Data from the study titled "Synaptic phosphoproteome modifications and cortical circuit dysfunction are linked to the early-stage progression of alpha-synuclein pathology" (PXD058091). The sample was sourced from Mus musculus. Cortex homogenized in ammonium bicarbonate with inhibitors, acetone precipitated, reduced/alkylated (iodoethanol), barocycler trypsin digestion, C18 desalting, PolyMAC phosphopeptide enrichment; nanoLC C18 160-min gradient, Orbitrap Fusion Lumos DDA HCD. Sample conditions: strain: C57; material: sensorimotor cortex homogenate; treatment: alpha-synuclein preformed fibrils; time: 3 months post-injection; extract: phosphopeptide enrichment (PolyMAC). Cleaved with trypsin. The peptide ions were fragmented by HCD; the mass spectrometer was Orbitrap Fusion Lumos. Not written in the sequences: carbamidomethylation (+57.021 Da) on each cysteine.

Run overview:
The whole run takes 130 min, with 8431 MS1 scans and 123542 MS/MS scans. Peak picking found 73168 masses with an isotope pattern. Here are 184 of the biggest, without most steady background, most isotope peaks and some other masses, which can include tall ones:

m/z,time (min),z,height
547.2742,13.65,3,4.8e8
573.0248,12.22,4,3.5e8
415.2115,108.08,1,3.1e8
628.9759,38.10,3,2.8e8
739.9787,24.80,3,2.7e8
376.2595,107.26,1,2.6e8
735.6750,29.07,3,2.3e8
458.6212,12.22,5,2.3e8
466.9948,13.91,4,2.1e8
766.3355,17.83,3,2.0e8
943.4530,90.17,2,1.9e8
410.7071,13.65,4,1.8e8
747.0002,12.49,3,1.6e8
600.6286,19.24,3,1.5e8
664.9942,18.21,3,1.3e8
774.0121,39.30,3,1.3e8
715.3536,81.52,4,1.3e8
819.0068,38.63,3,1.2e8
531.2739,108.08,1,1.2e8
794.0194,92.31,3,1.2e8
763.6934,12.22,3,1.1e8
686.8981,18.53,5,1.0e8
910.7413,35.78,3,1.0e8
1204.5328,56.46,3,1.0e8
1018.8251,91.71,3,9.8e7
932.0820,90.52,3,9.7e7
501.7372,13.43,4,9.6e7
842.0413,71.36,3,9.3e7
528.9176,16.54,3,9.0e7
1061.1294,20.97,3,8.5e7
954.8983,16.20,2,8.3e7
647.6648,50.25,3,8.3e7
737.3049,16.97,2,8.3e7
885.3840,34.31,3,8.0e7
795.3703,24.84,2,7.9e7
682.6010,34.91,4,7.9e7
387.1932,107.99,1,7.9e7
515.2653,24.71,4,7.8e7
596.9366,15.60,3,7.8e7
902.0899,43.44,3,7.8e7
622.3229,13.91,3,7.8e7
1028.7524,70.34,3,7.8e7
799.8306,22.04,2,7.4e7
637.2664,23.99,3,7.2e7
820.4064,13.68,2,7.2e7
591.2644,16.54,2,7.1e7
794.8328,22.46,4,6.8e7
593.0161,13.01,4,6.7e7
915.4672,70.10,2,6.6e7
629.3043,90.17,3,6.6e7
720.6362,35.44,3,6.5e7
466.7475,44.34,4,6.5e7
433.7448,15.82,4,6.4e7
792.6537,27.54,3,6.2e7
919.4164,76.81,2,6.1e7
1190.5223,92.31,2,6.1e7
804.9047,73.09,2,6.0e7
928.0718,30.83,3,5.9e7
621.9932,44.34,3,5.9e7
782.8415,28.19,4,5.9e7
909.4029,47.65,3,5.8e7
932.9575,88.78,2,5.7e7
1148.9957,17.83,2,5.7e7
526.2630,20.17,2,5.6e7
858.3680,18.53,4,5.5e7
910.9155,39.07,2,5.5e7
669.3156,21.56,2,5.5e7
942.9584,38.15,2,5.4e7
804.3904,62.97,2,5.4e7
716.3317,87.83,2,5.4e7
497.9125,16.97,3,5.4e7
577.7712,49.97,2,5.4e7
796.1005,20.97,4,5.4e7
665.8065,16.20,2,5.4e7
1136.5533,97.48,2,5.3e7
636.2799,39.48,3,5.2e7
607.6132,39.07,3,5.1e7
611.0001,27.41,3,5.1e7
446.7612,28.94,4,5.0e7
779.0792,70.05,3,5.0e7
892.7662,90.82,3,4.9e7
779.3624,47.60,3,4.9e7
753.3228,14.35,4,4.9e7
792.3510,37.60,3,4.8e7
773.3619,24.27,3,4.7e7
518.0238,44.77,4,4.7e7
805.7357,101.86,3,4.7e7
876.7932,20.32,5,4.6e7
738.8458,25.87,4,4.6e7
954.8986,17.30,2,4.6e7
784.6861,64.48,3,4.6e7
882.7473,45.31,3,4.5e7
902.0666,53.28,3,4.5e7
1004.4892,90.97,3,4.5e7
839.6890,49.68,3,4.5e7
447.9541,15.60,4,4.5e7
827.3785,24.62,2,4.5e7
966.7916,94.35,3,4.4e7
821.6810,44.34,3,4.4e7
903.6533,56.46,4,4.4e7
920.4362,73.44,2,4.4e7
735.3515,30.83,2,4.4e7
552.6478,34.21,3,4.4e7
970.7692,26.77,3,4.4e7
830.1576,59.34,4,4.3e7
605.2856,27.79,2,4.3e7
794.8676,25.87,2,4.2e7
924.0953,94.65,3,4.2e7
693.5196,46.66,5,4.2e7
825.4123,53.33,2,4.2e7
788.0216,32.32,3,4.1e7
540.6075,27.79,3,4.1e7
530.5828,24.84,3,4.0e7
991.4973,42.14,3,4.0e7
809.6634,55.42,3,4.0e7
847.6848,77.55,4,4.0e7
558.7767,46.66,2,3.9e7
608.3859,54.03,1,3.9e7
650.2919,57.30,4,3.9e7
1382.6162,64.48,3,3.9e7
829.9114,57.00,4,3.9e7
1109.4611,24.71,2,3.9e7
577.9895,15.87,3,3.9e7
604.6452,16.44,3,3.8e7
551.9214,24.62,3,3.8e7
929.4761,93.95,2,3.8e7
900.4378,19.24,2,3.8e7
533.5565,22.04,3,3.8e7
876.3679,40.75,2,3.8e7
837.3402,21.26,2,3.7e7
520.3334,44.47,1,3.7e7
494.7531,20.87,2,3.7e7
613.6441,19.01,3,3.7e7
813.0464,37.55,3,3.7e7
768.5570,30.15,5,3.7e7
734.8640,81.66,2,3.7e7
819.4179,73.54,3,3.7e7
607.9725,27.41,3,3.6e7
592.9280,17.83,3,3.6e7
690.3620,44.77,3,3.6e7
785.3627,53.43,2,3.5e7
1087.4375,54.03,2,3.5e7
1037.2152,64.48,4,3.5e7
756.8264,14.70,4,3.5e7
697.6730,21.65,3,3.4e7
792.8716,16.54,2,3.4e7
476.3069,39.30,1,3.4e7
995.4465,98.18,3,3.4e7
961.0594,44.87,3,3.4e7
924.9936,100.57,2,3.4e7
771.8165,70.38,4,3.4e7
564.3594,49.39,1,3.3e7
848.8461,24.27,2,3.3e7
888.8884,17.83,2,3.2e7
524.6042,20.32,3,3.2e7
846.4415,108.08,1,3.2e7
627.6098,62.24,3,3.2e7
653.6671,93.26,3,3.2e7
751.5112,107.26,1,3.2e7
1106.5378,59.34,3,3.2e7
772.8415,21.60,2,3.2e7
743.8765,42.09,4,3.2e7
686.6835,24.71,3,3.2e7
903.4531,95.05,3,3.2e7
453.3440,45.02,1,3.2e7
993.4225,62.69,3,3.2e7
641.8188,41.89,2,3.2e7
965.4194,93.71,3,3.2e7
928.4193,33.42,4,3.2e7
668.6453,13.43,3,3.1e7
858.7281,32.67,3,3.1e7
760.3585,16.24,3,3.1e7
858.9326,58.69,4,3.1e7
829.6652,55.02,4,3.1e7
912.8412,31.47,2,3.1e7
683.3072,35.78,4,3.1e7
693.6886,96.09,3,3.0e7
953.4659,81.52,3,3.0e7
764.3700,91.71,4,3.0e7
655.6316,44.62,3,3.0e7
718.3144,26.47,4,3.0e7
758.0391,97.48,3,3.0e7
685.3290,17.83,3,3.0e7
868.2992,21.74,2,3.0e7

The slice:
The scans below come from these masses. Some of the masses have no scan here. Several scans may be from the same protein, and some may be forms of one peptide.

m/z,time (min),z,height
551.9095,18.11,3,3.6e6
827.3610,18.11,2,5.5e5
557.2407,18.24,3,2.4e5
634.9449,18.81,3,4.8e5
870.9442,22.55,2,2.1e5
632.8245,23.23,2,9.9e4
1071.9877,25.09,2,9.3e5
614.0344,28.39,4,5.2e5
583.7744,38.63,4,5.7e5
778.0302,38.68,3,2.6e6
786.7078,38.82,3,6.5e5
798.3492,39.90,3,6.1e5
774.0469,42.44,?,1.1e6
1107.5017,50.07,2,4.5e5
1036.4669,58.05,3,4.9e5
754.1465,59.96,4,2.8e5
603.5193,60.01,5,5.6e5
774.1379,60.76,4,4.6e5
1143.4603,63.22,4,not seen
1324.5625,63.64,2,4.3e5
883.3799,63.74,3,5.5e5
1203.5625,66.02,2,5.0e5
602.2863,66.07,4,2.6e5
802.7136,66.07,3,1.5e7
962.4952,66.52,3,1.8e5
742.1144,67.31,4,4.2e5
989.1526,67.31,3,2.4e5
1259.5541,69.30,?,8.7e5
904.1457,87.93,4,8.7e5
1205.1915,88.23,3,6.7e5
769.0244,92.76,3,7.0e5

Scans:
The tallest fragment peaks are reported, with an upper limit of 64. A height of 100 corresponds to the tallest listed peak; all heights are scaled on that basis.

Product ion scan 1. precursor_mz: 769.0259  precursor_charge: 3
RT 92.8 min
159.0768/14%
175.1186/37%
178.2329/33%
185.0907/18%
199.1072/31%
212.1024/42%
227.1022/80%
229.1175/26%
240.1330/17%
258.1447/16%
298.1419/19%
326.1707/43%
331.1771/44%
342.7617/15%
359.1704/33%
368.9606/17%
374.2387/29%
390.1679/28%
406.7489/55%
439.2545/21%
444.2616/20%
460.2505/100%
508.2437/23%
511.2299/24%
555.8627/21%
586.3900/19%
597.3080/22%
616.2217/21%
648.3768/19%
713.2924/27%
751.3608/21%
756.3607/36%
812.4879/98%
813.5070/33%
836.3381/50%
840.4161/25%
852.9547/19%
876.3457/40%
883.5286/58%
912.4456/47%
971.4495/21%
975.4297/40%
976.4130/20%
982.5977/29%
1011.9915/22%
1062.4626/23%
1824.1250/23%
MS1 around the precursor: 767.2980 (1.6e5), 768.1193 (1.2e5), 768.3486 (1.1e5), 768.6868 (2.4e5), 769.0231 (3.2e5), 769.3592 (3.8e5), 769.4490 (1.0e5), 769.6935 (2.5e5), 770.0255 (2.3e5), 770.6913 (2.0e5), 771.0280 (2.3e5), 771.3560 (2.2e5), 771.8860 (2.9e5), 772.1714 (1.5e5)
Peptide call: T(+79.97)WTFCGTPEYVAPEVILNK
Probability correct: 0.70
Other possibilities: TWTFCGT(+79.97)PEYVAPEVILNK (0.10); TWT(+79.97)FCGTPEYVAPEVILNK (0.05); anything else (0.15)
Explained peaks, taking the likeliest candidate:
mz,ion
812.49,y7
883.53,y8
406.75,y7^2
836.34,b7-H3PO4
326.17,internal-PEV
374.24,y3
982.60,y9
390.17,internal-PEY
439.25,internal-PEVI
616.22,b4
298.14,internal-APE
586.39,y5

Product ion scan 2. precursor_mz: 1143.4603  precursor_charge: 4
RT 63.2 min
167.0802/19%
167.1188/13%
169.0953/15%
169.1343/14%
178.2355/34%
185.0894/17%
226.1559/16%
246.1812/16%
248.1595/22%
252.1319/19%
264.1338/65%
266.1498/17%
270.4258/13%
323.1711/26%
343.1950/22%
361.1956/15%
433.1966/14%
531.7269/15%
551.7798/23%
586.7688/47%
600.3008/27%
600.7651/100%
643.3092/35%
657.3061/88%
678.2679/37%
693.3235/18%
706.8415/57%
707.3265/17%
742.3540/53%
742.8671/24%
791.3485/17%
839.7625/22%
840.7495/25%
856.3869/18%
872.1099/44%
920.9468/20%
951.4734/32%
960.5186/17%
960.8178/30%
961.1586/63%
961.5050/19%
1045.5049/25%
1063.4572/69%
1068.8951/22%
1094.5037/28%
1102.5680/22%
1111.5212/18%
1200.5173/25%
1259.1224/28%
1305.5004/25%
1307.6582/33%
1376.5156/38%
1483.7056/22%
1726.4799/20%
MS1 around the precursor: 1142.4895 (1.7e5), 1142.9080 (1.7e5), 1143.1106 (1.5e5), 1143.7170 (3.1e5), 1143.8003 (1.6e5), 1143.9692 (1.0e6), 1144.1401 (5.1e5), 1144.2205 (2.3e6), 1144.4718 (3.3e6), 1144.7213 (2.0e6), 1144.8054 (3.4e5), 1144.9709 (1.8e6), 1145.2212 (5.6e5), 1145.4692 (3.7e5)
Peptide call: no reliable match

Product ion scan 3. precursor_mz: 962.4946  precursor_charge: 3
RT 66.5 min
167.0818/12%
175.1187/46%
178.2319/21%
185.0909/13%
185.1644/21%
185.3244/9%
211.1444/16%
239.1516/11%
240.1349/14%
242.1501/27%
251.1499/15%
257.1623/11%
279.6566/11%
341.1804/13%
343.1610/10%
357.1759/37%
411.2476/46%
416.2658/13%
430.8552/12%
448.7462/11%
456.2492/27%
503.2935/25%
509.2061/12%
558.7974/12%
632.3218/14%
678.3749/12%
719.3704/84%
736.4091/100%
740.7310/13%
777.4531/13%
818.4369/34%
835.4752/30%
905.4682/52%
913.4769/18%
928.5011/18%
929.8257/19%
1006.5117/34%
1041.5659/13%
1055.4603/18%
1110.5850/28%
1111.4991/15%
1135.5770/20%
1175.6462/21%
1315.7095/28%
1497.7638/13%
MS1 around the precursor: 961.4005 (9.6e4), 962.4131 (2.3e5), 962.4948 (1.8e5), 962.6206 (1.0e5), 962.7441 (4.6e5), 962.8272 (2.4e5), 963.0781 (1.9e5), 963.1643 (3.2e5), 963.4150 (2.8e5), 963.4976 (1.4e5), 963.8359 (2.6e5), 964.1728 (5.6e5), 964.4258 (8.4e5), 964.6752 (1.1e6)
Peptide call: LQDVIHVQGGSPLQAS(+79.97)PDKVPLDVHR
Probability correct: 0.80
Other possibilities: LQDVIHVQGGS(+79.97)PLQASPDKVPLDVHR (0.10)
Explained peaks, taking the likeliest candidate:
mz,ion
736.41,y6
411.25,y3
175.12,y1
357.18,b3
835.48,y7
1315.71,y12-H3PO4
456.25,b4
242.15,b2
1175.65,y10
929.83,parent-H3PO4^3
211.14,internal-PL
251.15,internal-IH
1041.57,y20-H3PO4^2
341.18,internal-PDK
185.09,internal-SP
558.80,b11-H2O^2
167.08,internal-SP-H2O
343.16,internal-QDV

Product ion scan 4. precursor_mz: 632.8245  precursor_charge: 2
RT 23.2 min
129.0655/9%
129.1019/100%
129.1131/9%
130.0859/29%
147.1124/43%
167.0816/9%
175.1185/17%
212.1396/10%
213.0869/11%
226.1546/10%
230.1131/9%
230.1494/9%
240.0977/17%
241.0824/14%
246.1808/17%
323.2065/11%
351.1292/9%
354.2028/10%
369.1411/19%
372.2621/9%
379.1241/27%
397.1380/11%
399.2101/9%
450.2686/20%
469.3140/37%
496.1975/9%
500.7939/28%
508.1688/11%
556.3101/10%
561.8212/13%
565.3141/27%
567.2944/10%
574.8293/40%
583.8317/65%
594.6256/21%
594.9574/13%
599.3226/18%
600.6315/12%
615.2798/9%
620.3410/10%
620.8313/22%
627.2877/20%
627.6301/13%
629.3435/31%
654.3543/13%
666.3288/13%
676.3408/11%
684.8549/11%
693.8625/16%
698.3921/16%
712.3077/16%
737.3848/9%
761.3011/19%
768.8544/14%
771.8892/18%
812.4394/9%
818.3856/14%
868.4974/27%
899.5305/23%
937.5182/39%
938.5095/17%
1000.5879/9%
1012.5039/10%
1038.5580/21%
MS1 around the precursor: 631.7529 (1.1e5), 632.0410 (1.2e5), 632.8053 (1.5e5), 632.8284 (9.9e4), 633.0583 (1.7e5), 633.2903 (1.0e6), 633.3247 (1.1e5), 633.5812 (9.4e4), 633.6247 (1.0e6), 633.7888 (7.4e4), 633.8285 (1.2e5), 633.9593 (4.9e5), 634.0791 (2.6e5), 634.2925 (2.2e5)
Peptide call: KTS(+79.97)GLVSLHSR
Probability correct: 0.99
Explained peaks:
mz,ion
583.83,parent-H3PO4^2
937.52,y9-H3PO4
868.50,y8
1038.56,y10-H3PO4
599.32,y5
175.12,y1
698.39,y6
212.14,b2-H2O
129.11,imm R
399.21,y3
230.15,b2

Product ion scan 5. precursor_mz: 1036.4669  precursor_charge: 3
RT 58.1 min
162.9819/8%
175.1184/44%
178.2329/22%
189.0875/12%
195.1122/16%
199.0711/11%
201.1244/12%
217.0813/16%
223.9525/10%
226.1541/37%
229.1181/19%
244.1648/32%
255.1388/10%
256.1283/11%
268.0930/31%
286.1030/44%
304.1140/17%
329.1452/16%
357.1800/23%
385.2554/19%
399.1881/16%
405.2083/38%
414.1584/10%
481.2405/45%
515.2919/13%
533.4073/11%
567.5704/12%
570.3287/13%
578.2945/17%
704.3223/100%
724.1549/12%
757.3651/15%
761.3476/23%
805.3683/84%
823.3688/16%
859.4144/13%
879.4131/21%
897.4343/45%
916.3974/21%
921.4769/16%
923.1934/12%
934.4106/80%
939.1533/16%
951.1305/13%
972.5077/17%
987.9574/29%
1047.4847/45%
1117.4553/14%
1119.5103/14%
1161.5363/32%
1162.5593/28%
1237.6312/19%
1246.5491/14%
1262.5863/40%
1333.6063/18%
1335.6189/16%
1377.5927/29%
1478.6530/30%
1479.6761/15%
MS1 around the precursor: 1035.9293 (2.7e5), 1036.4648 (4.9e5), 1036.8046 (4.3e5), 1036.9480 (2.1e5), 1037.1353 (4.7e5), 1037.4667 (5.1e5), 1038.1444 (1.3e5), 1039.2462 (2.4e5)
Peptide call: DTSLPKGDT(+79.97)PPPETITDTNLETPSDTER
Probability correct: 0.80
Other possibilities: anything else (0.20)
Explained peaks:
mz,ion
704.32,y6
805.37,y7
934.41,y8
897.43,b9-H3PO4
1047.48,y9
286.10,b3-H2O
175.12,y1
1262.59,y11
405.21,y3
226.15,internal-PK
1161.54,y10
1478.65,y13
916.40,y8-H2O
304.11,b3
217.08,b2
399.19,b4-H2O
195.11,internal-PP
201.12,internal-SL
189.09,a2
199.07,b2-H2O

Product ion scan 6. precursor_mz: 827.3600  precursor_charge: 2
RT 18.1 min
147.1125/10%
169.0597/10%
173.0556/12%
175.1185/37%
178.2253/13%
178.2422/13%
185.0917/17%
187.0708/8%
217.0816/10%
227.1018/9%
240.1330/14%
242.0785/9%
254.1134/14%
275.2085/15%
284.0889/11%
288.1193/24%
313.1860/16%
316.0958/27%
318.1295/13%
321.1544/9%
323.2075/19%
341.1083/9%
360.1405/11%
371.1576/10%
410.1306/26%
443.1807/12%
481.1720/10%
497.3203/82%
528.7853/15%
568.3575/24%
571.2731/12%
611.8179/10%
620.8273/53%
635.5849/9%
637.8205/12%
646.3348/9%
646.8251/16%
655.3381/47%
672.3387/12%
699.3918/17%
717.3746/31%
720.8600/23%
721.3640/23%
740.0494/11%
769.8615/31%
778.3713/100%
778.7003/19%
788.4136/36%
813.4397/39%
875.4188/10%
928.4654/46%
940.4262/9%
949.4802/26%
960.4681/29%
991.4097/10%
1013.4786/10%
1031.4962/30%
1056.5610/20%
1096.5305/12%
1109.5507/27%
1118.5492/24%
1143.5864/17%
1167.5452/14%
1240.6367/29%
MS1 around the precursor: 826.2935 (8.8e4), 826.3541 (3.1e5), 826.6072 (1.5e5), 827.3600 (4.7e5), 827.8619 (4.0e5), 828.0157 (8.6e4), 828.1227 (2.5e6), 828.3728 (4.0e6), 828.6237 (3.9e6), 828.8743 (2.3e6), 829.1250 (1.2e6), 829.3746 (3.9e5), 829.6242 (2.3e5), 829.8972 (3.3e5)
Peptide call: DMS(+79.97)PSKDNMAPPKR
Probability correct: 0.99
Explained peaks:
mz,ion
778.37,parent-H3PO4^2
497.32,y4
620.83,y11^2
655.34,y12-H3PO4^2
928.47,y8
813.44,y7
175.12,y1
1240.64,y11
316.10,b3-H3PO4
568.36,y5
721.36,y13-H3PO4^2 13C
720.86,y13-H3PO4^2
1056.56,y9
323.21,internal-PPK
185.09,internal-PS
699.39,y6
1143.59,y10
313.19,internal-PSK
528.79,y9^2
611.82,y11-H2O^2

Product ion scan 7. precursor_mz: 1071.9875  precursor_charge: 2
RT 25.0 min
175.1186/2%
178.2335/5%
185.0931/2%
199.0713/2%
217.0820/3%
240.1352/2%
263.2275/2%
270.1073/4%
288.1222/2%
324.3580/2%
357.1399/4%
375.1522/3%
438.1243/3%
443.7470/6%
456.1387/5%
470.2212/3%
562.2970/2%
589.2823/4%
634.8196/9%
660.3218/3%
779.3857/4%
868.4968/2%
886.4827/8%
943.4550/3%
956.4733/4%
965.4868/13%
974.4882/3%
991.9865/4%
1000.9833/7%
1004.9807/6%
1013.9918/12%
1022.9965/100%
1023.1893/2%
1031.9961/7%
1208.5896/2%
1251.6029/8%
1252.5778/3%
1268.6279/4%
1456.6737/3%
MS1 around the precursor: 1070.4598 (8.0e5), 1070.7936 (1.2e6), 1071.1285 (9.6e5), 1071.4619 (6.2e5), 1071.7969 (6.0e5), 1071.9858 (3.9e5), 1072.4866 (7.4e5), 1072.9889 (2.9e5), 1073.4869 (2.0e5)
Peptide call: DTASLSTTPSES(+79.97)PRAQATSR
Probability correct: 0.65
Other possibilities: DTASLSTTPS(+79.97)ESPRAQATSR (0.20)
Explained peaks, taking the likeliest candidate:
mz,ion
1023.00,parent-H3PO4^2
965.49,y19-H3PO4^2
634.82,y12-H3PO4^2
886.48,y8
270.11,b3-H2O
1268.63,y12-H3PO4
357.14,b4-H2O
779.39,y15-H3PO4^2
217.08,b2
943.46,b10-H2O
470.22,b5-H2O
375.15,b4
175.12,y1
288.12,b3
562.30,y5
199.07,b2-H2O
185.09,internal-PS

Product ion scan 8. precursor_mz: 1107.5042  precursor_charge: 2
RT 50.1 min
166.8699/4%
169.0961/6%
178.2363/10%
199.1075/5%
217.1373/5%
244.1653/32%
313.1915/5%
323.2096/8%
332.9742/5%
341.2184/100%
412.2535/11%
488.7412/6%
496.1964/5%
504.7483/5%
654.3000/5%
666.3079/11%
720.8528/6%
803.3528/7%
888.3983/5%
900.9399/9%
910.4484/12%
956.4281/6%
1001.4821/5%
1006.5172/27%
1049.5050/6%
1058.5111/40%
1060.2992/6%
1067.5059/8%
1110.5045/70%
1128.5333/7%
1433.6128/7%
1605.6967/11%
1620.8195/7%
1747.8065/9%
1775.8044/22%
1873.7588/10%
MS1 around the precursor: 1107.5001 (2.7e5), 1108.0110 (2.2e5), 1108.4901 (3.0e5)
Peptide call: IMAPPERDMS(+79.97)PPEGDVAPPK
Probability correct: 0.90
Explained peaks:
mz,ion
341.22,y3
1110.50,b10-H3PO4
1058.51,parent-H3PO4^2
244.17,y2
1006.52,y10
1775.80,b17-H3PO4
910.45,b8
412.25,y4
1605.70,b15-H3PO4
1873.76,b17
900.94,y17-H3PO4^2
323.21,y3-H2O
803.35,b15-H3PO4^2
169.10,internal-AP
217.14,a2
888.40,b17-H3PO4^2

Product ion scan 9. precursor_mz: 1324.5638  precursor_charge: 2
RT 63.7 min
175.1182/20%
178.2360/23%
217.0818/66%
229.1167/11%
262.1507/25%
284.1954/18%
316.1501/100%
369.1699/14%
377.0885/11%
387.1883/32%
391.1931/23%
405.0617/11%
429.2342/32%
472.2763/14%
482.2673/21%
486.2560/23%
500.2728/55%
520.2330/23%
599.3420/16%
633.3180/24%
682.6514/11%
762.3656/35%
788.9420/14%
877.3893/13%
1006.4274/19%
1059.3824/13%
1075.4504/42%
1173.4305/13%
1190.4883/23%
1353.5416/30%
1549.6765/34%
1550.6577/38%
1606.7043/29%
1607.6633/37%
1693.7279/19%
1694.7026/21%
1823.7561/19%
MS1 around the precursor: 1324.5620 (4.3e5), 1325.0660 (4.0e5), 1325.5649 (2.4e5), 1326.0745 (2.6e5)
Peptide call: SEVIAVEESGPVYDS(+79.97)EDELEESR
Probability correct: 0.99
Explained peaks:
mz,ion
316.15,b3
217.08,b2
500.27,b5
1075.45,y9-H3PO4
762.37,y6
1549.68,y13-H3PO4
429.23,b4
1353.54,y11-H3PO4
262.15,y2
633.32,y5
520.23,y4
391.19,y3
1190.49,y10-H3PO4
175.12,y1
1006.43,y8
1693.73,y15-H3PO4
284.20,internal-VIA
599.34,b6
472.28,a5
1173.43,y9
877.39,y7
229.12,internal-EV

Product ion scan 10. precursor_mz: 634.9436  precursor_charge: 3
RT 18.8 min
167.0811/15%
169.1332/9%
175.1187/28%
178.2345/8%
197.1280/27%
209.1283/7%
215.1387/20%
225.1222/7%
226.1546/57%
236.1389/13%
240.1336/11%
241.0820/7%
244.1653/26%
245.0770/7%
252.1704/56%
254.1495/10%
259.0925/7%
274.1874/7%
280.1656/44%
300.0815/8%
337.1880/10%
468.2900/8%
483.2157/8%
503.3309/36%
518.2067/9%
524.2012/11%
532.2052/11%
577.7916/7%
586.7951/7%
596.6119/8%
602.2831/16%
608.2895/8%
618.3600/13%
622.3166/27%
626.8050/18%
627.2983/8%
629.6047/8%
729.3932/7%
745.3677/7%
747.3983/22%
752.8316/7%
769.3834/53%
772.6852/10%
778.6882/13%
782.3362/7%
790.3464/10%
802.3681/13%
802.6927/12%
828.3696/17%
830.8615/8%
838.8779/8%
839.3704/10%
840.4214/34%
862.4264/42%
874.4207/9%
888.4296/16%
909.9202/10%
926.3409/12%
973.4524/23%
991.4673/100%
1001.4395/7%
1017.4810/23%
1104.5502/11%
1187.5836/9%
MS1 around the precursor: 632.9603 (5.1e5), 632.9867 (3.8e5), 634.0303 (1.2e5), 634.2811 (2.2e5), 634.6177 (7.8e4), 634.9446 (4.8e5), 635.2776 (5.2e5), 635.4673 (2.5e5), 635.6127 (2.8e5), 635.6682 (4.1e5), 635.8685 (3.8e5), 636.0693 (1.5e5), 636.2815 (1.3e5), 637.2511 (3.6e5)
Peptide call: KPNSMS(+79.97)SNHAFSTSATR
Probability correct: 0.40
Other possibilities: KPNS(+79.97)MSSNHAFSTSATR (0.35); KPNSMSS(+79.97)NHAFSTSATR (0.20)
Explained peaks, taking the likeliest candidate:
mz,ion
226.15,b2
769.38,y7
840.42,y8
175.12,y1
622.32,y6
828.37,b8-H3PO4
602.28,parent-H3PO4^3
926.34,b8
532.21,b9^2
790.35,y15-H3PO4^2
838.88,y16-H3PO4^2
483.22,b9-H3PO4^2
209.13,b2-NH3

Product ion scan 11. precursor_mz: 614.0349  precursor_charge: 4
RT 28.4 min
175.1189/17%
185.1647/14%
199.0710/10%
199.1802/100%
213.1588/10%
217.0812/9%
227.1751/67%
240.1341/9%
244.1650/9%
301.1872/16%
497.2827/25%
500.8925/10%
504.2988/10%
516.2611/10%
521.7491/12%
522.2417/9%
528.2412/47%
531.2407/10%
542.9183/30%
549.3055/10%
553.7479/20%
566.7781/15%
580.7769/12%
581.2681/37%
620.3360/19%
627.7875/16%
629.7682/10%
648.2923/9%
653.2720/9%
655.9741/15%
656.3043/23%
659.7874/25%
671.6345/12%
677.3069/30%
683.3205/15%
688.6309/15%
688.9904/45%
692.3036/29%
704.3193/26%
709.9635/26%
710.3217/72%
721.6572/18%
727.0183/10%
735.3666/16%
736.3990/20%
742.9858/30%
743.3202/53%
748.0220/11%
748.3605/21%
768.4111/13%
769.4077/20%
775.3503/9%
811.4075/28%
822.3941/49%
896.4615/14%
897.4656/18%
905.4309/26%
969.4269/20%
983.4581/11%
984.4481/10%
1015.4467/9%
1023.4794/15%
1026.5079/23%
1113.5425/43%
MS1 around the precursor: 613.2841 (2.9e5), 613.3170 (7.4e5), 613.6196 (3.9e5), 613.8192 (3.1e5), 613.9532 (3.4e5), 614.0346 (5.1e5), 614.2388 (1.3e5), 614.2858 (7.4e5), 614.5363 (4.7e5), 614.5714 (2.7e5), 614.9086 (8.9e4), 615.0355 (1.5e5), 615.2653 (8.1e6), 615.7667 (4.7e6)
Peptide call: ILVSSSRPQS(+79.97)PDHM(+15.99)SDASISSR
Probability correct: 0.50
Other possibilities: ILVS(+79.97)SSRPQSPDHM(+15.99)SDASISSR (0.15); ILVSS(+79.97)SRPQSPDHM(+15.99)SDASISSR (0.10); ILVSSS(+79.97)RPQSPDHM(+15.99)SDASISSR (0.10)
Explained peaks, taking the likeliest candidate:
mz,ion
199.18,a2
227.18,b2
743.32,y20^3 13C
822.39,y8
742.99,y20^3
709.96,y19^3
905.43,y9-CH4SO
659.79,y12^2
969.43,y9
553.75,y10^2
620.34,y6
175.12,y1
735.37,y7
627.79,y12-CH4SO^2
521.75,y10-CH4SO^2
1015.45,y19-H3PO4^2

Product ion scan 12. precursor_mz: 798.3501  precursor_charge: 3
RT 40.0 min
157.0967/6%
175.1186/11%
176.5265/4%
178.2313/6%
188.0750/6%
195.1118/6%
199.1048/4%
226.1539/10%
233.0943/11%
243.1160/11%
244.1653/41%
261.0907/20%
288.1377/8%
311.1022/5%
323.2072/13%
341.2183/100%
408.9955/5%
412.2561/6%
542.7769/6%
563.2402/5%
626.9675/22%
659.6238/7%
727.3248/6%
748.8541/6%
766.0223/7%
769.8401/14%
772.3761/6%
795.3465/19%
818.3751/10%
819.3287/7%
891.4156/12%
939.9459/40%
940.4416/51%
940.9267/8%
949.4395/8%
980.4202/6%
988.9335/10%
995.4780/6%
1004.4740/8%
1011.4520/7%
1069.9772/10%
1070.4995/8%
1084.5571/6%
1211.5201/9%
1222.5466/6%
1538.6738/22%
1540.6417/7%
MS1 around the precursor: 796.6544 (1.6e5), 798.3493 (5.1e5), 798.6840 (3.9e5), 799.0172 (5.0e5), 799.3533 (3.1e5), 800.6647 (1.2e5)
Peptide call: GVMEPPERDMS(+79.97)PSKDNMAPPK
Probability correct: 0.98
Explained peaks:
mz,ion
341.22,y3
940.44,y17-H3PO4^2 13C
244.17,y2
939.95,y17-H3PO4^2
261.09,internal-ME
323.21,y3-H2O
891.42,y16-H3PO4^2
233.09,internal-ME-CO
988.93,y17^2
1069.98,y19-H3PO4^2
226.15,y2-H2O
1211.52,b11-H3PO4
288.14,b3
1004.47,y18-H3PO4^2
1011.45,b9
157.10,b2
980.42,y17-NH3^2
412.26,y4
542.78,y10^2
195.11,internal-PP
563.24,b10-NH3^2

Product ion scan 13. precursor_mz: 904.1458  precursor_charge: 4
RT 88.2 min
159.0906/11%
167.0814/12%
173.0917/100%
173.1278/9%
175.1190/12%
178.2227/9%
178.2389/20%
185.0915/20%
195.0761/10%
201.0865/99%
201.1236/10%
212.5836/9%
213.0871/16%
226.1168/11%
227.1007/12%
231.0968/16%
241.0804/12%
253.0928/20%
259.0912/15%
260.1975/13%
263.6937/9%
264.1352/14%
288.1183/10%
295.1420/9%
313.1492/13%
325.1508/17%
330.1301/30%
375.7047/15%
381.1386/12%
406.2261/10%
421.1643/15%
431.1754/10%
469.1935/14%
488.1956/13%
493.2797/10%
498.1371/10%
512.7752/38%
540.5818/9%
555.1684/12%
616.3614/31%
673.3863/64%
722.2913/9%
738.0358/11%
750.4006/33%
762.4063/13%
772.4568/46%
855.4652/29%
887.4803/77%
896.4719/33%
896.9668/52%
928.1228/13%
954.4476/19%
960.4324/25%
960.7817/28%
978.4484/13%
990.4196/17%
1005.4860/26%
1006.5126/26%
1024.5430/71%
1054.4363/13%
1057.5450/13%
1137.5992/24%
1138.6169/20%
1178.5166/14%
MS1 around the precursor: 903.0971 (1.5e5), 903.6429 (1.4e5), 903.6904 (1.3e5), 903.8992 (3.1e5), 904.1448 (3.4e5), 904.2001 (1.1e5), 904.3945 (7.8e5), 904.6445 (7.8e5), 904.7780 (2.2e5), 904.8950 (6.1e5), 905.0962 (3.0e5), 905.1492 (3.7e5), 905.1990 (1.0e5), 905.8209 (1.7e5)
Peptide call: AEETGMSS(+79.97)EDDGLPRS(+79.97)PPEMSLLHDVGPGTTIK
Probability correct: 0.40
Other possibilities: AEETGMS(+79.97)SEDDGLPRS(+79.97)PPEMSLLHDVGPGTTIK (0.35); anything else (0.25)
Explained peaks, taking the likeliest candidate:
mz,ion
173.09,a2
201.09,b2
887.48,y9
1024.54,y10
673.39,y7
896.97,y17^2 13C
772.46,y8
512.78,y10^2
896.47,y17^2
616.36,y6
330.13,b3
253.09,internal-HD
213.09,internal-ET-H2O
231.10,internal-ET
259.09,internal-EE
1057.55,y20-H3PO4^2
488.20,b5
260.20,y2
313.15,internal-GPGT
241.08,internal-EE-H2O
227.10,internal-PE
738.04,y20^3
431.18,b4
288.12,internal-ETG
201.12,internal-SL
173.13,internal-SL-CO

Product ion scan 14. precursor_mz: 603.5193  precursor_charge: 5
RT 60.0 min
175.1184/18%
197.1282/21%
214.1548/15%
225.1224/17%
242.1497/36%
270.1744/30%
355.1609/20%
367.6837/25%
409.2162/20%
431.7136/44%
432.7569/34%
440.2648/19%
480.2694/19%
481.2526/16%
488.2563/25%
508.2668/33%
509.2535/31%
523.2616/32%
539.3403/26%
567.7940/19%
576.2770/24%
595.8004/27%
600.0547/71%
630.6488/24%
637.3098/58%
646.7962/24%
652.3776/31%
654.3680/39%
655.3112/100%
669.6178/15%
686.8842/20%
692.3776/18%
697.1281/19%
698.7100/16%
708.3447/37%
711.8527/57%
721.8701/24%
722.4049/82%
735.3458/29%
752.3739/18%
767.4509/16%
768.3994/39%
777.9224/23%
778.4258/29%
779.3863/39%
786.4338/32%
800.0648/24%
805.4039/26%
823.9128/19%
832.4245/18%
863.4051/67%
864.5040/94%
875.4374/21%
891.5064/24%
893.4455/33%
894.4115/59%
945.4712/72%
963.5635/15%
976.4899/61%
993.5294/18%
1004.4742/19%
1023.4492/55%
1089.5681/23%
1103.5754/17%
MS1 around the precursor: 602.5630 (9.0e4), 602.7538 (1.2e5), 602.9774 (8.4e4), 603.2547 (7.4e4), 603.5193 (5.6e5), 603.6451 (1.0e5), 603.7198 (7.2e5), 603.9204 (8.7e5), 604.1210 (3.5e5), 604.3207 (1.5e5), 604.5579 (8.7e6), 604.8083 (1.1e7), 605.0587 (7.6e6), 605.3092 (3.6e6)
Peptide call: LQDVIHVQGGSPLQAS(+79.97)PDKVPLDVHRK
Probability correct: 0.90
Explained peaks:
mz,ion
864.50,y7
722.40,y13-H3PO4^2
654.37,y5
242.15,b2
432.76,y7^2
786.43,y14-H3PO4^2
652.38,y11^2
270.17,y4^2
539.34,y4
891.51,y16-H3PO4^2
686.88,y12-H3PO4^2
567.79,b11^2
225.12,b2-NH3
767.45,y6
214.15,a2
963.56,y8

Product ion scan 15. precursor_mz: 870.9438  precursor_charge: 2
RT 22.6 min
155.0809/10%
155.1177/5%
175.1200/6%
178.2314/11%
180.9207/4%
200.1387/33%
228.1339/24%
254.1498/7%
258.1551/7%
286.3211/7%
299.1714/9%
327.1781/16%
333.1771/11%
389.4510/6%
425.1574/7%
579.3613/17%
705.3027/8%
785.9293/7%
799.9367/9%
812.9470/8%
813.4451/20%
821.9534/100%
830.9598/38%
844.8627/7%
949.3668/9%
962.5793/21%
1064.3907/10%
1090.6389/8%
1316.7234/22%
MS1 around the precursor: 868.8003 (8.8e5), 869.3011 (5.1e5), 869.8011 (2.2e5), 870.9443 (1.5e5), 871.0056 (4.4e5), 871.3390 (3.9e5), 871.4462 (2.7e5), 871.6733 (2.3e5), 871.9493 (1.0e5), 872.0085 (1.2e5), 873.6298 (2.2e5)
Peptide call: TRS(+79.97)PEQPGTKPPLPR
Probability correct: 0.90
Explained peaks:
mz,ion
821.95,parent-H3PO4^2
1316.72,y12
962.58,y9
579.36,y5
327.18,b3-H3PO4
155.08,internal-PG
1090.64,y10
425.16,b3
258.16,b2
175.12,y1

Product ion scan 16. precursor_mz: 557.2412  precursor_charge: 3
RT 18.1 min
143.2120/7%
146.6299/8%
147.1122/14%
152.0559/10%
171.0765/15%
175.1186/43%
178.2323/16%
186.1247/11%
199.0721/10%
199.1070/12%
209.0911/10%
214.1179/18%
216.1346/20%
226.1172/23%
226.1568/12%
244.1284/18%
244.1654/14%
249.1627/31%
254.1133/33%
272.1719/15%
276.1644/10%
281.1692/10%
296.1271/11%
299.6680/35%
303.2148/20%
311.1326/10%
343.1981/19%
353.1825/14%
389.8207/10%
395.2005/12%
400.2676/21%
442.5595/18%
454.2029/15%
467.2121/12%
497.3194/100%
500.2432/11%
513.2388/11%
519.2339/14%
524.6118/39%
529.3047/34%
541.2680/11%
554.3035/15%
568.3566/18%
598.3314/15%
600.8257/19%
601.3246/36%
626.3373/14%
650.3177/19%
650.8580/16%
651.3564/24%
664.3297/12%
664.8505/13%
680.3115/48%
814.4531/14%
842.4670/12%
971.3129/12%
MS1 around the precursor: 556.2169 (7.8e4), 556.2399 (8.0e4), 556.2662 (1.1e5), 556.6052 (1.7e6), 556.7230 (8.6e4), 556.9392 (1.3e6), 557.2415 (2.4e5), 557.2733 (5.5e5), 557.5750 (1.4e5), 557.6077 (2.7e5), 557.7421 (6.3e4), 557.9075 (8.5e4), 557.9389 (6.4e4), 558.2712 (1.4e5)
Peptide call: DM(+15.99)S(+79.97)PSKDNMAPPKR
Probability correct: 0.45
Other possibilities: DMS(+79.97)PSKDNM(+15.99)APPKR (0.35); DM(+15.99)SPS(+79.97)KDNMAPPKR (0.10)
Explained peaks, taking the likeliest candidate:
mz,ion
497.32,y4
175.12,y1
249.16,y4^2
400.27,y3
303.21,y2
568.36,y5
971.31,b8
276.16,y5-NH3^2
199.07,b2-CH4SO

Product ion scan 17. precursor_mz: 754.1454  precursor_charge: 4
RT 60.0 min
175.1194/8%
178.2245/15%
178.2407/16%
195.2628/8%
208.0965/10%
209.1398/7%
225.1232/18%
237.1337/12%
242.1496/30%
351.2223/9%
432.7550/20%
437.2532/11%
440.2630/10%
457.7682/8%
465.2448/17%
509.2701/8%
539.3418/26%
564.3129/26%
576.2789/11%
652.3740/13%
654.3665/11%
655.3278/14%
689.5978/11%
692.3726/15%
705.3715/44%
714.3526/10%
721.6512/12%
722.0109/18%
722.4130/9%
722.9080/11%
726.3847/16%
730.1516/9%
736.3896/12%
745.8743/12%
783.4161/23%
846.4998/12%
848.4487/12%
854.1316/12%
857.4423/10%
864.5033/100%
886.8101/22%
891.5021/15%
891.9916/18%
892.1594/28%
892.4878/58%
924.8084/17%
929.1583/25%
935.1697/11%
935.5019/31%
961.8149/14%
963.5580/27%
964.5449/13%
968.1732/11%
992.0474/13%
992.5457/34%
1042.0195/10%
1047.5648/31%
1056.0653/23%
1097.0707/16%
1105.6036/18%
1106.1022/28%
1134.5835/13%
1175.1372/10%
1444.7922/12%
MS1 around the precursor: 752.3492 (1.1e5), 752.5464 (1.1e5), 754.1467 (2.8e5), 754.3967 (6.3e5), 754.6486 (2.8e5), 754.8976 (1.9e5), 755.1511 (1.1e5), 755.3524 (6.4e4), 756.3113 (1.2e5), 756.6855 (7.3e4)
Same neutral mass as scan 14, in a different charge state and at about the same time. The peaks in common include that scan's b2, y4, y5, y7, y7^2, y8 and y11^2.
Peptide call: LQDVIHVQGGSPLQAS(+79.97)PDKVPLDVHRK
Probability correct: 0.90
Explained peaks:
mz,ion
864.50,y7
1047.56,b10
242.15,b2
1106.10,y21-H3PO4^2 13C
963.56,y8
539.34,y4
1056.07,y20-H3PO4^2
432.76,y7^2
225.12,b2-NH3
1105.60,y21-H3PO4^2
465.24,internal-DVIH
924.81,y25^3
891.50,y16-H3PO4^2
1134.58,b11
652.37,y11^2
992.05,y19-H3PO4^2
846.50,y7-H2O
722.91,y13-H3PO4^2 13C
654.37,y5
722.41,y13-H3PO4^2

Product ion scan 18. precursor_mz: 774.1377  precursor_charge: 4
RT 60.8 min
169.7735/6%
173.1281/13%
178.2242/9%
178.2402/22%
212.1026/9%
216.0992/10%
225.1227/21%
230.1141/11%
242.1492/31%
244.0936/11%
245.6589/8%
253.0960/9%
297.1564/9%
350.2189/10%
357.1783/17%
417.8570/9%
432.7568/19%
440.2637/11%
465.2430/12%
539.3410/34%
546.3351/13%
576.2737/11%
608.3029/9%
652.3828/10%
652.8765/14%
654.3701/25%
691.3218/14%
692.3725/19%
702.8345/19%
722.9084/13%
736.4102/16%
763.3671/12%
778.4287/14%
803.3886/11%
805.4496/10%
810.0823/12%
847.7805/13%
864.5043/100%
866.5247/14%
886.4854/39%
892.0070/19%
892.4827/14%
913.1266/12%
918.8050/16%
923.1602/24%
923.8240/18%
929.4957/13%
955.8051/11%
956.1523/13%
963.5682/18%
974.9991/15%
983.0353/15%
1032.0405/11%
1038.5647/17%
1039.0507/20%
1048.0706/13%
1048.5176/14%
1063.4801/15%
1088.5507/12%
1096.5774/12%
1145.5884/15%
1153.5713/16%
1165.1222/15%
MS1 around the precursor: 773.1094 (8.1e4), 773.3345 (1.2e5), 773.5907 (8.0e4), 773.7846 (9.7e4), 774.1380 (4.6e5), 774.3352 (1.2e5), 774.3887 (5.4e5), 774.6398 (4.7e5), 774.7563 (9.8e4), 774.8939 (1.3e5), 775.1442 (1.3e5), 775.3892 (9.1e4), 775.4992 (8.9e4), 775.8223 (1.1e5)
Relative to scan 14, the neutral mass is about 79.96 Da heavier. Recurring here: that scan's b2, y4, y5, y7, y7^2, y8 and y11^2.
Peptide call: LQDVIHVQGGS(+79.97)PLQAS(+79.97)PDKVPLDVHRK
Probability correct: 0.90
Explained peaks:
mz,ion
864.50,y7
539.34,y4
242.15,b2
654.37,y5
225.12,b2-NH3
432.76,y7^2
963.57,y8
357.18,b3
975.00,y17-H3PO4^2
1145.59,y21-H3PO4^2
546.34,y9^2
913.13,y24^3
465.24,internal-DVIH
1032.04,y19-H3PO4^2
803.39,b15-H2O^2
805.45,b7
350.22,internal-VIH
652.38,y11^2

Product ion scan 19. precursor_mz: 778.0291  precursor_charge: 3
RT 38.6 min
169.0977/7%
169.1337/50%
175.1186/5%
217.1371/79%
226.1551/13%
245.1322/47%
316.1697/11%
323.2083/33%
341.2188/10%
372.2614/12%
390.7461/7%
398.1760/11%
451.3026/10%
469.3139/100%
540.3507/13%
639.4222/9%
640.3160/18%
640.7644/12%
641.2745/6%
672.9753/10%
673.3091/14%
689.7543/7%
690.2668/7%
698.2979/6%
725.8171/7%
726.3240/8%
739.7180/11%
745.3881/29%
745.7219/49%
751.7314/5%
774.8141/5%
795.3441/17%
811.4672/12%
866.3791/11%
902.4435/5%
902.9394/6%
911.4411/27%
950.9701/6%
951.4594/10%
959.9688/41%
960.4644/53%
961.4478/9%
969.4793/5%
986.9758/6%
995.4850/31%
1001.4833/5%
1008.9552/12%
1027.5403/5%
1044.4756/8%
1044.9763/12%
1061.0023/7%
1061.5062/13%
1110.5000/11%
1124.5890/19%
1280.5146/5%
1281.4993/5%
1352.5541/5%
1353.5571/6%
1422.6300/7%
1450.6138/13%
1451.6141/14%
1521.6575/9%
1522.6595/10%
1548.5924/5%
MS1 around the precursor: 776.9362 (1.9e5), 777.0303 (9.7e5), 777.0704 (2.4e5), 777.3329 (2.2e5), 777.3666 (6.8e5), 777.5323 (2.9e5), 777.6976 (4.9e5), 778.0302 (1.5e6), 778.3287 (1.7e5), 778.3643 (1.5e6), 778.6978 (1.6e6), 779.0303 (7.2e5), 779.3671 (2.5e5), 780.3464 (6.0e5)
Peptide call: IMAPPERDMS(+79.97)PSEGDVAPPKK
Probability correct: 0.99
Explained peaks:
mz,ion
469.31,y4
217.14,a2
960.46,y18-H3PO4^2 13C
245.13,b2
959.97,y18-H3PO4^2
323.21,internal-PPK
995.49,y19-H3PO4^2
911.44,y17-H3PO4^2
1124.59,y11
673.31,y18^3 13C
226.16,internal-PK
540.35,y5
1061.51,y20-H3PO4^2 13C
811.47,y8
1008.96,y18^2
1044.98,y19^2 13C
372.26,y3
1110.50,b10-H3PO4
316.17,b3
451.30,y4-H2O
672.98,y18^3
639.42,y6
1044.48,y19^2
726.32,internal-PPERDM
169.10,internal-AP
1061.00,y20-H3PO4^2
1422.63,y13
1027.54,y10

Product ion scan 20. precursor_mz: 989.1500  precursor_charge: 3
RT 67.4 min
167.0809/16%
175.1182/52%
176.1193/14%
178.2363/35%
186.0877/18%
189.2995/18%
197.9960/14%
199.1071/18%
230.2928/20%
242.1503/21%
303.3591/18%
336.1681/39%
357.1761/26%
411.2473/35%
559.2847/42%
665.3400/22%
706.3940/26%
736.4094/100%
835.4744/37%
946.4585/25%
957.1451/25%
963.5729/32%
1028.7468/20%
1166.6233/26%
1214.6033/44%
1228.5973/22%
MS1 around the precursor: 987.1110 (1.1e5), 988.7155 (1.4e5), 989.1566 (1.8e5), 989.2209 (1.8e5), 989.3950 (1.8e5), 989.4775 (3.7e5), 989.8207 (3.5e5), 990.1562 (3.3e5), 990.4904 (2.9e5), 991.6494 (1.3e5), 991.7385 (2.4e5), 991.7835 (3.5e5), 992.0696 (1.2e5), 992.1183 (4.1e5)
Against scan 18, this peptide measures about 128.09 Da lighter. Shared peaks include that scan's b2 and b3. Moved by the same mass: scan 18's y4 to 411.25 (y3 here), y7 to 736.41 (y6 here), y8 to 835.47 (y7 here).
Peptide call: LQDVIHVQGGS(+79.97)PLQAS(+79.97)PDKVPLDVHR
Probability correct: 0.90
Explained peaks:
mz,ion
736.41,y6
175.12,y1
835.47,y7
411.25,y3
963.57,y8
706.39,b6
357.18,b3
242.15,b2
186.09,internal-QG
176.12,y1 13C

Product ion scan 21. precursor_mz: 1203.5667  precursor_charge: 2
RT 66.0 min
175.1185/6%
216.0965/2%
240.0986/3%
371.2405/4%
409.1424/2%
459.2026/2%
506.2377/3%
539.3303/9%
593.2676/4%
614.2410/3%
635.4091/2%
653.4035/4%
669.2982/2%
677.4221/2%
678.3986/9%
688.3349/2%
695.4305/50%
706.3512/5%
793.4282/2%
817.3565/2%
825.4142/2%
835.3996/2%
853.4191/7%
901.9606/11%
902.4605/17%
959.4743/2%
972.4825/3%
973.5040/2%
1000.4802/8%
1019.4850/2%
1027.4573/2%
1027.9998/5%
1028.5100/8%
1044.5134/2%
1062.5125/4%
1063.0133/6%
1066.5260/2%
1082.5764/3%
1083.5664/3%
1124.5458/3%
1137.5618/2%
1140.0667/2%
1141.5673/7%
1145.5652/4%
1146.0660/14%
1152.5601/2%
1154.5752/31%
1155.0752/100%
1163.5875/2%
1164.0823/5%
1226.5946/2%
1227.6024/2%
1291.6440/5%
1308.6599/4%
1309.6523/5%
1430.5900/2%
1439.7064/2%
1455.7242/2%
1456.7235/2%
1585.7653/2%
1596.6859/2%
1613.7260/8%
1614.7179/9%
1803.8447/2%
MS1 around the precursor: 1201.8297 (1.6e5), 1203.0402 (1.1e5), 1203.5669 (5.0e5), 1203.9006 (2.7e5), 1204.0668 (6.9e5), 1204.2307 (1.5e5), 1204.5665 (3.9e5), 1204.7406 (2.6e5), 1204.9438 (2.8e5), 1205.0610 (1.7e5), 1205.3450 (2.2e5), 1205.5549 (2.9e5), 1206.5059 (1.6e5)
Peptide call: ALS(+79.97)HDSIFFPESGQDPARPVR
Probability correct: 0.99
Explained peaks:
mz,ion
695.43,y6
1154.58,parent-H3PO4^2
902.46,y16^2 13C
901.96,y16^2
1614.72,b15-H3PO4 13C
678.40,y6-NH3
1000.48,b9-H3PO4
1028.51,y18^2 13C
1613.73,b15-H3PO4
853.42,b8-H3PO4
1063.01,y19-H3PO4^2 13C
175.12,y1
1291.64,y12-NH3
1028.00,y18^2
1309.65,y12 13C
706.35,b7-H3PO4
371.24,y3
1308.66,y12
1062.51,y19-H3PO4^2
593.27,b6-H3PO4
1082.58,y10
506.24,b5-H3PO4
614.24,internal-PESGQD
1456.72,y13 13C
1455.72,y13
1019.49,y18-NH3^2
1585.77,y14-NH3
793.43,y7-NH3
1227.60,b11-H3PO4 13C
1226.59,b11-H3PO4
959.47,y17^2
1596.69,b14

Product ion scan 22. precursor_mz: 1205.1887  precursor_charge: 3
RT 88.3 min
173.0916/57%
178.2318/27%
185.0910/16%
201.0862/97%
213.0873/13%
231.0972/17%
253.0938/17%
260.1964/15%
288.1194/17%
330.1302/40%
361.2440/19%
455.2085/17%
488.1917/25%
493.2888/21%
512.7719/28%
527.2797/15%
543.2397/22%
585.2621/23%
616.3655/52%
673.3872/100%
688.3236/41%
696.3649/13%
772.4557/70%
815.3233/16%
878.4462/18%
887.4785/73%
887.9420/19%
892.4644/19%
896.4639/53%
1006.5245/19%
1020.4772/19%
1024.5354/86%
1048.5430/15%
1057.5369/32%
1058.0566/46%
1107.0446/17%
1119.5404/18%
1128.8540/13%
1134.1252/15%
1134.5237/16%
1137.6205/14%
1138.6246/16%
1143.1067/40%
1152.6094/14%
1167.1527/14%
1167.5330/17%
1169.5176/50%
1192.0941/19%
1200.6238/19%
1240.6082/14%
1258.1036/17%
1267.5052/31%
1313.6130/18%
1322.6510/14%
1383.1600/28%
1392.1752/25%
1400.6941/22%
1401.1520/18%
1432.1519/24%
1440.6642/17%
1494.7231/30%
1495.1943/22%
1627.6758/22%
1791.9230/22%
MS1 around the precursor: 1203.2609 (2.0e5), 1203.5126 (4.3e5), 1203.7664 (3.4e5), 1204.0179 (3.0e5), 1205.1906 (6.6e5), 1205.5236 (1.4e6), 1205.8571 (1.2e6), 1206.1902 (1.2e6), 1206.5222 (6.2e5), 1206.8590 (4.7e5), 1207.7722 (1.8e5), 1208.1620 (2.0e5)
Peptide call: AEETGMS(+79.97)SEDDGLPRS(+79.97)PPEMSLLHDVGPGTTIK
Probability correct: 0.40
Other possibilities: AEETGMSS(+79.97)EDDGLPRS(+79.97)PPEMSLLHDVGPGTTIK (0.40); anything else (0.20)
Explained peaks, taking the likeliest candidate:
mz,ion
673.39,y7
201.09,b2
1024.54,y10
887.48,y9
772.46,y8
173.09,a2
896.46,y17^2
616.37,y6
330.13,b3
1057.54,y20-H3PO4^2
512.77,y10^2
488.19,b5
1791.92,y17
1006.52,y10-H2O
361.24,y3
887.94,y17-NH3^2
231.10,internal-ET
253.09,internal-HD
288.12,internal-ETG
1138.62,y11 13C
260.20,y2
1240.61,y23-NH3^2
1137.62,y11
213.09,internal-ET-H2O

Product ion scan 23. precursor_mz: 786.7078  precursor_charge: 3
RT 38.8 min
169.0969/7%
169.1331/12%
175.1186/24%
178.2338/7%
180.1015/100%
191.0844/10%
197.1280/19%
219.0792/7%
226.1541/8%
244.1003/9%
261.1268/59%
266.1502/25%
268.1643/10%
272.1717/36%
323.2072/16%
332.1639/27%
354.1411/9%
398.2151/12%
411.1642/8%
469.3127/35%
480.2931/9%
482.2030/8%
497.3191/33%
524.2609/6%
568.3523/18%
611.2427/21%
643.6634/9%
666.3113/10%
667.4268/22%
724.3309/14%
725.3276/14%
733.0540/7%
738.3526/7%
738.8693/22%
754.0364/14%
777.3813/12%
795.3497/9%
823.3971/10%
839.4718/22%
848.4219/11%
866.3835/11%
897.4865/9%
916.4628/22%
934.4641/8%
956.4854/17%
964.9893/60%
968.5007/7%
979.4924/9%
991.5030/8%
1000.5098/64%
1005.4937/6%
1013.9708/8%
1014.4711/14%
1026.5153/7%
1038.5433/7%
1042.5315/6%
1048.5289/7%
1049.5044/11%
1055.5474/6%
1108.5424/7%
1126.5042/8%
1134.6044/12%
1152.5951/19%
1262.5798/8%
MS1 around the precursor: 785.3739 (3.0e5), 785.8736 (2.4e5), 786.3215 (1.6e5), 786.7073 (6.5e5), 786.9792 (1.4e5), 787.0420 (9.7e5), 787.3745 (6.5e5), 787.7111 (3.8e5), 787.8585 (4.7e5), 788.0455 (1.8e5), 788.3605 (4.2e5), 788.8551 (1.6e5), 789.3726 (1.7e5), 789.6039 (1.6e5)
Peptide call: IM(+15.99)APPERDLS(+79.97)PSEGDVAPPKR
Probability correct: 0.98
Explained peaks:
mz,ion
1000.51,y19-H3PO4^2
964.99,y18-H3PO4^2
261.13,b2
497.32,y4
332.16,b3
266.15,internal-APP
175.12,y1
839.47,y8
667.43,y6
916.46,y17-H3PO4^2
1152.60,y11
197.13,b2-CH4SO
568.35,y5
323.21,internal-PPK
1014.47,y18^2 13C
1134.60,y11-H2O
1049.50,y19^2
268.16,b3-CH4SO
191.08,internal-M(+15.99)A-CO
480.29,y4-NH3
1013.97,y18^2
226.15,internal-PK
968.50,y9
169.10,internal-AP
219.08,internal-M(+15.99)A
1108.54,b10-H3PO4
1055.55,y10

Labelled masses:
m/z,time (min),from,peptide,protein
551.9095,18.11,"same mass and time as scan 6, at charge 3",DMS(+79.97)PSKDNMAPPKR,Cracdl
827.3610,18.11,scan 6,DMS(+79.97)PSKDNMAPPKR,Cracdl
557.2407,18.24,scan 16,DM(+15.99)S(+79.97)PSKDNMAPPKR (site uncertain),Cracdl
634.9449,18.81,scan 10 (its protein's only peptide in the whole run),KPNSMS(+79.97)SNHAFSTSATR (site uncertain),Ntsr1 (rests on one peptide)
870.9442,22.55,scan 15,TRS(+79.97)PEQPGTKPPLPR,Cracdl
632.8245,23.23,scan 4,KTS(+79.97)GLVSLHSR,Prkg2
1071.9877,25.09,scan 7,DTASLSTTPSES(+79.97)PRAQATSR (site uncertain),Gphn
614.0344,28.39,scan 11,ILVSSSRPQS(+79.97)PDHM(+15.99)SDASISSR (site uncertain),Cracdl
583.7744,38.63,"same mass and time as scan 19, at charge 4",IMAPPERDMS(+79.97)PSEGDVAPPKK,Cracdl
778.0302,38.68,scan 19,IMAPPERDMS(+79.97)PSEGDVAPPKK,Cracdl
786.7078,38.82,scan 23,IM(+15.99)APPERDLS(+79.97)PSEGDVAPPKR,Cracdl
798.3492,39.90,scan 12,GVMEPPERDMS(+79.97)PSKDNMAPPK,Cracdl
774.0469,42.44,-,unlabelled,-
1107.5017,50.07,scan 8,IMAPPERDMS(+79.97)PPEGDVAPPK,Cracdl
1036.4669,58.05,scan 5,DTSLPKGDT(+79.97)PPPETITDTNLETPSDTER (uncertain),"Cracdl, if the peptide is right"
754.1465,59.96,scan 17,LQDVIHVQGGSPLQAS(+79.97)PDKVPLDVHRK,Prkg2
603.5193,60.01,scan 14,LQDVIHVQGGSPLQAS(+79.97)PDKVPLDVHRK,Prkg2
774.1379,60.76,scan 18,LQDVIHVQGGS(+79.97)PLQAS(+79.97)PDKVPLDVHRK,Prkg2
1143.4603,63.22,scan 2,unlabelled,-
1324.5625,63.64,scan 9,SEVIAVEESGPVYDS(+79.97)EDELEESR,Cracdl
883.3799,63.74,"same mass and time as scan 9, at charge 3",SEVIAVEESGPVYDS(+79.97)EDELEESR,Cracdl
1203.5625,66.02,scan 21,ALS(+79.97)HDSIFFPESGQDPARPVR,Cracdl
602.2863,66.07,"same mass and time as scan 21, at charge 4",ALS(+79.97)HDSIFFPESGQDPARPVR,Cracdl
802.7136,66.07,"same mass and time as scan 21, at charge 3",ALS(+79.97)HDSIFFPESGQDPARPVR,Cracdl
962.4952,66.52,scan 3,LQDVIHVQGGSPLQAS(+79.97)PDKVPLDVHR (site uncertain),Prkg2
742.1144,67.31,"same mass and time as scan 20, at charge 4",LQDVIHVQGGS(+79.97)PLQAS(+79.97)PDKVPLDVHR,Prkg2
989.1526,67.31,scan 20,LQDVIHVQGGS(+79.97)PLQAS(+79.97)PDKVPLDVHR,Prkg2
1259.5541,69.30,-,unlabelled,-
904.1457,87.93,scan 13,AEETGMSS(+79.97)EDDGLPRS(+79.97)PPEMSLLHDVGPGTTIK (only a guess),"Cracdl, if the peptide is right"
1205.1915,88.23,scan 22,AEETGMS(+79.97)SEDDGLPRS(+79.97)PPEMSLLHDVGPGTTIK (only a guess),"Cracdl, if the peptide is right"
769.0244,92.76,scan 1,T(+79.97)WTFCGTPEYVAPEVILNK (site uncertain),Prkg2

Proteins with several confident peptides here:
- Scans 1, 3, 4, 14, 17, 18 and 20: 4 peptides of cGMP-dependent protein kinase 2 (Prkg2, Q61410). These scans cover residues 82-118 and 607-625 of its 762 residues.
- Scans 6, 8, 9, 11, 12, 15, 16, 19, 21 and 23: 9 peptides of Capping protein inhibiting regulator of actin like (Cracdl, E9Q3M9). These scans cover residues 61-83, 90-110, 180-201, 455-476, 498-517, 561-581, 603-623 and 959-973 of its 1175 residues. Scans 5, 13 and 22 may belong here too.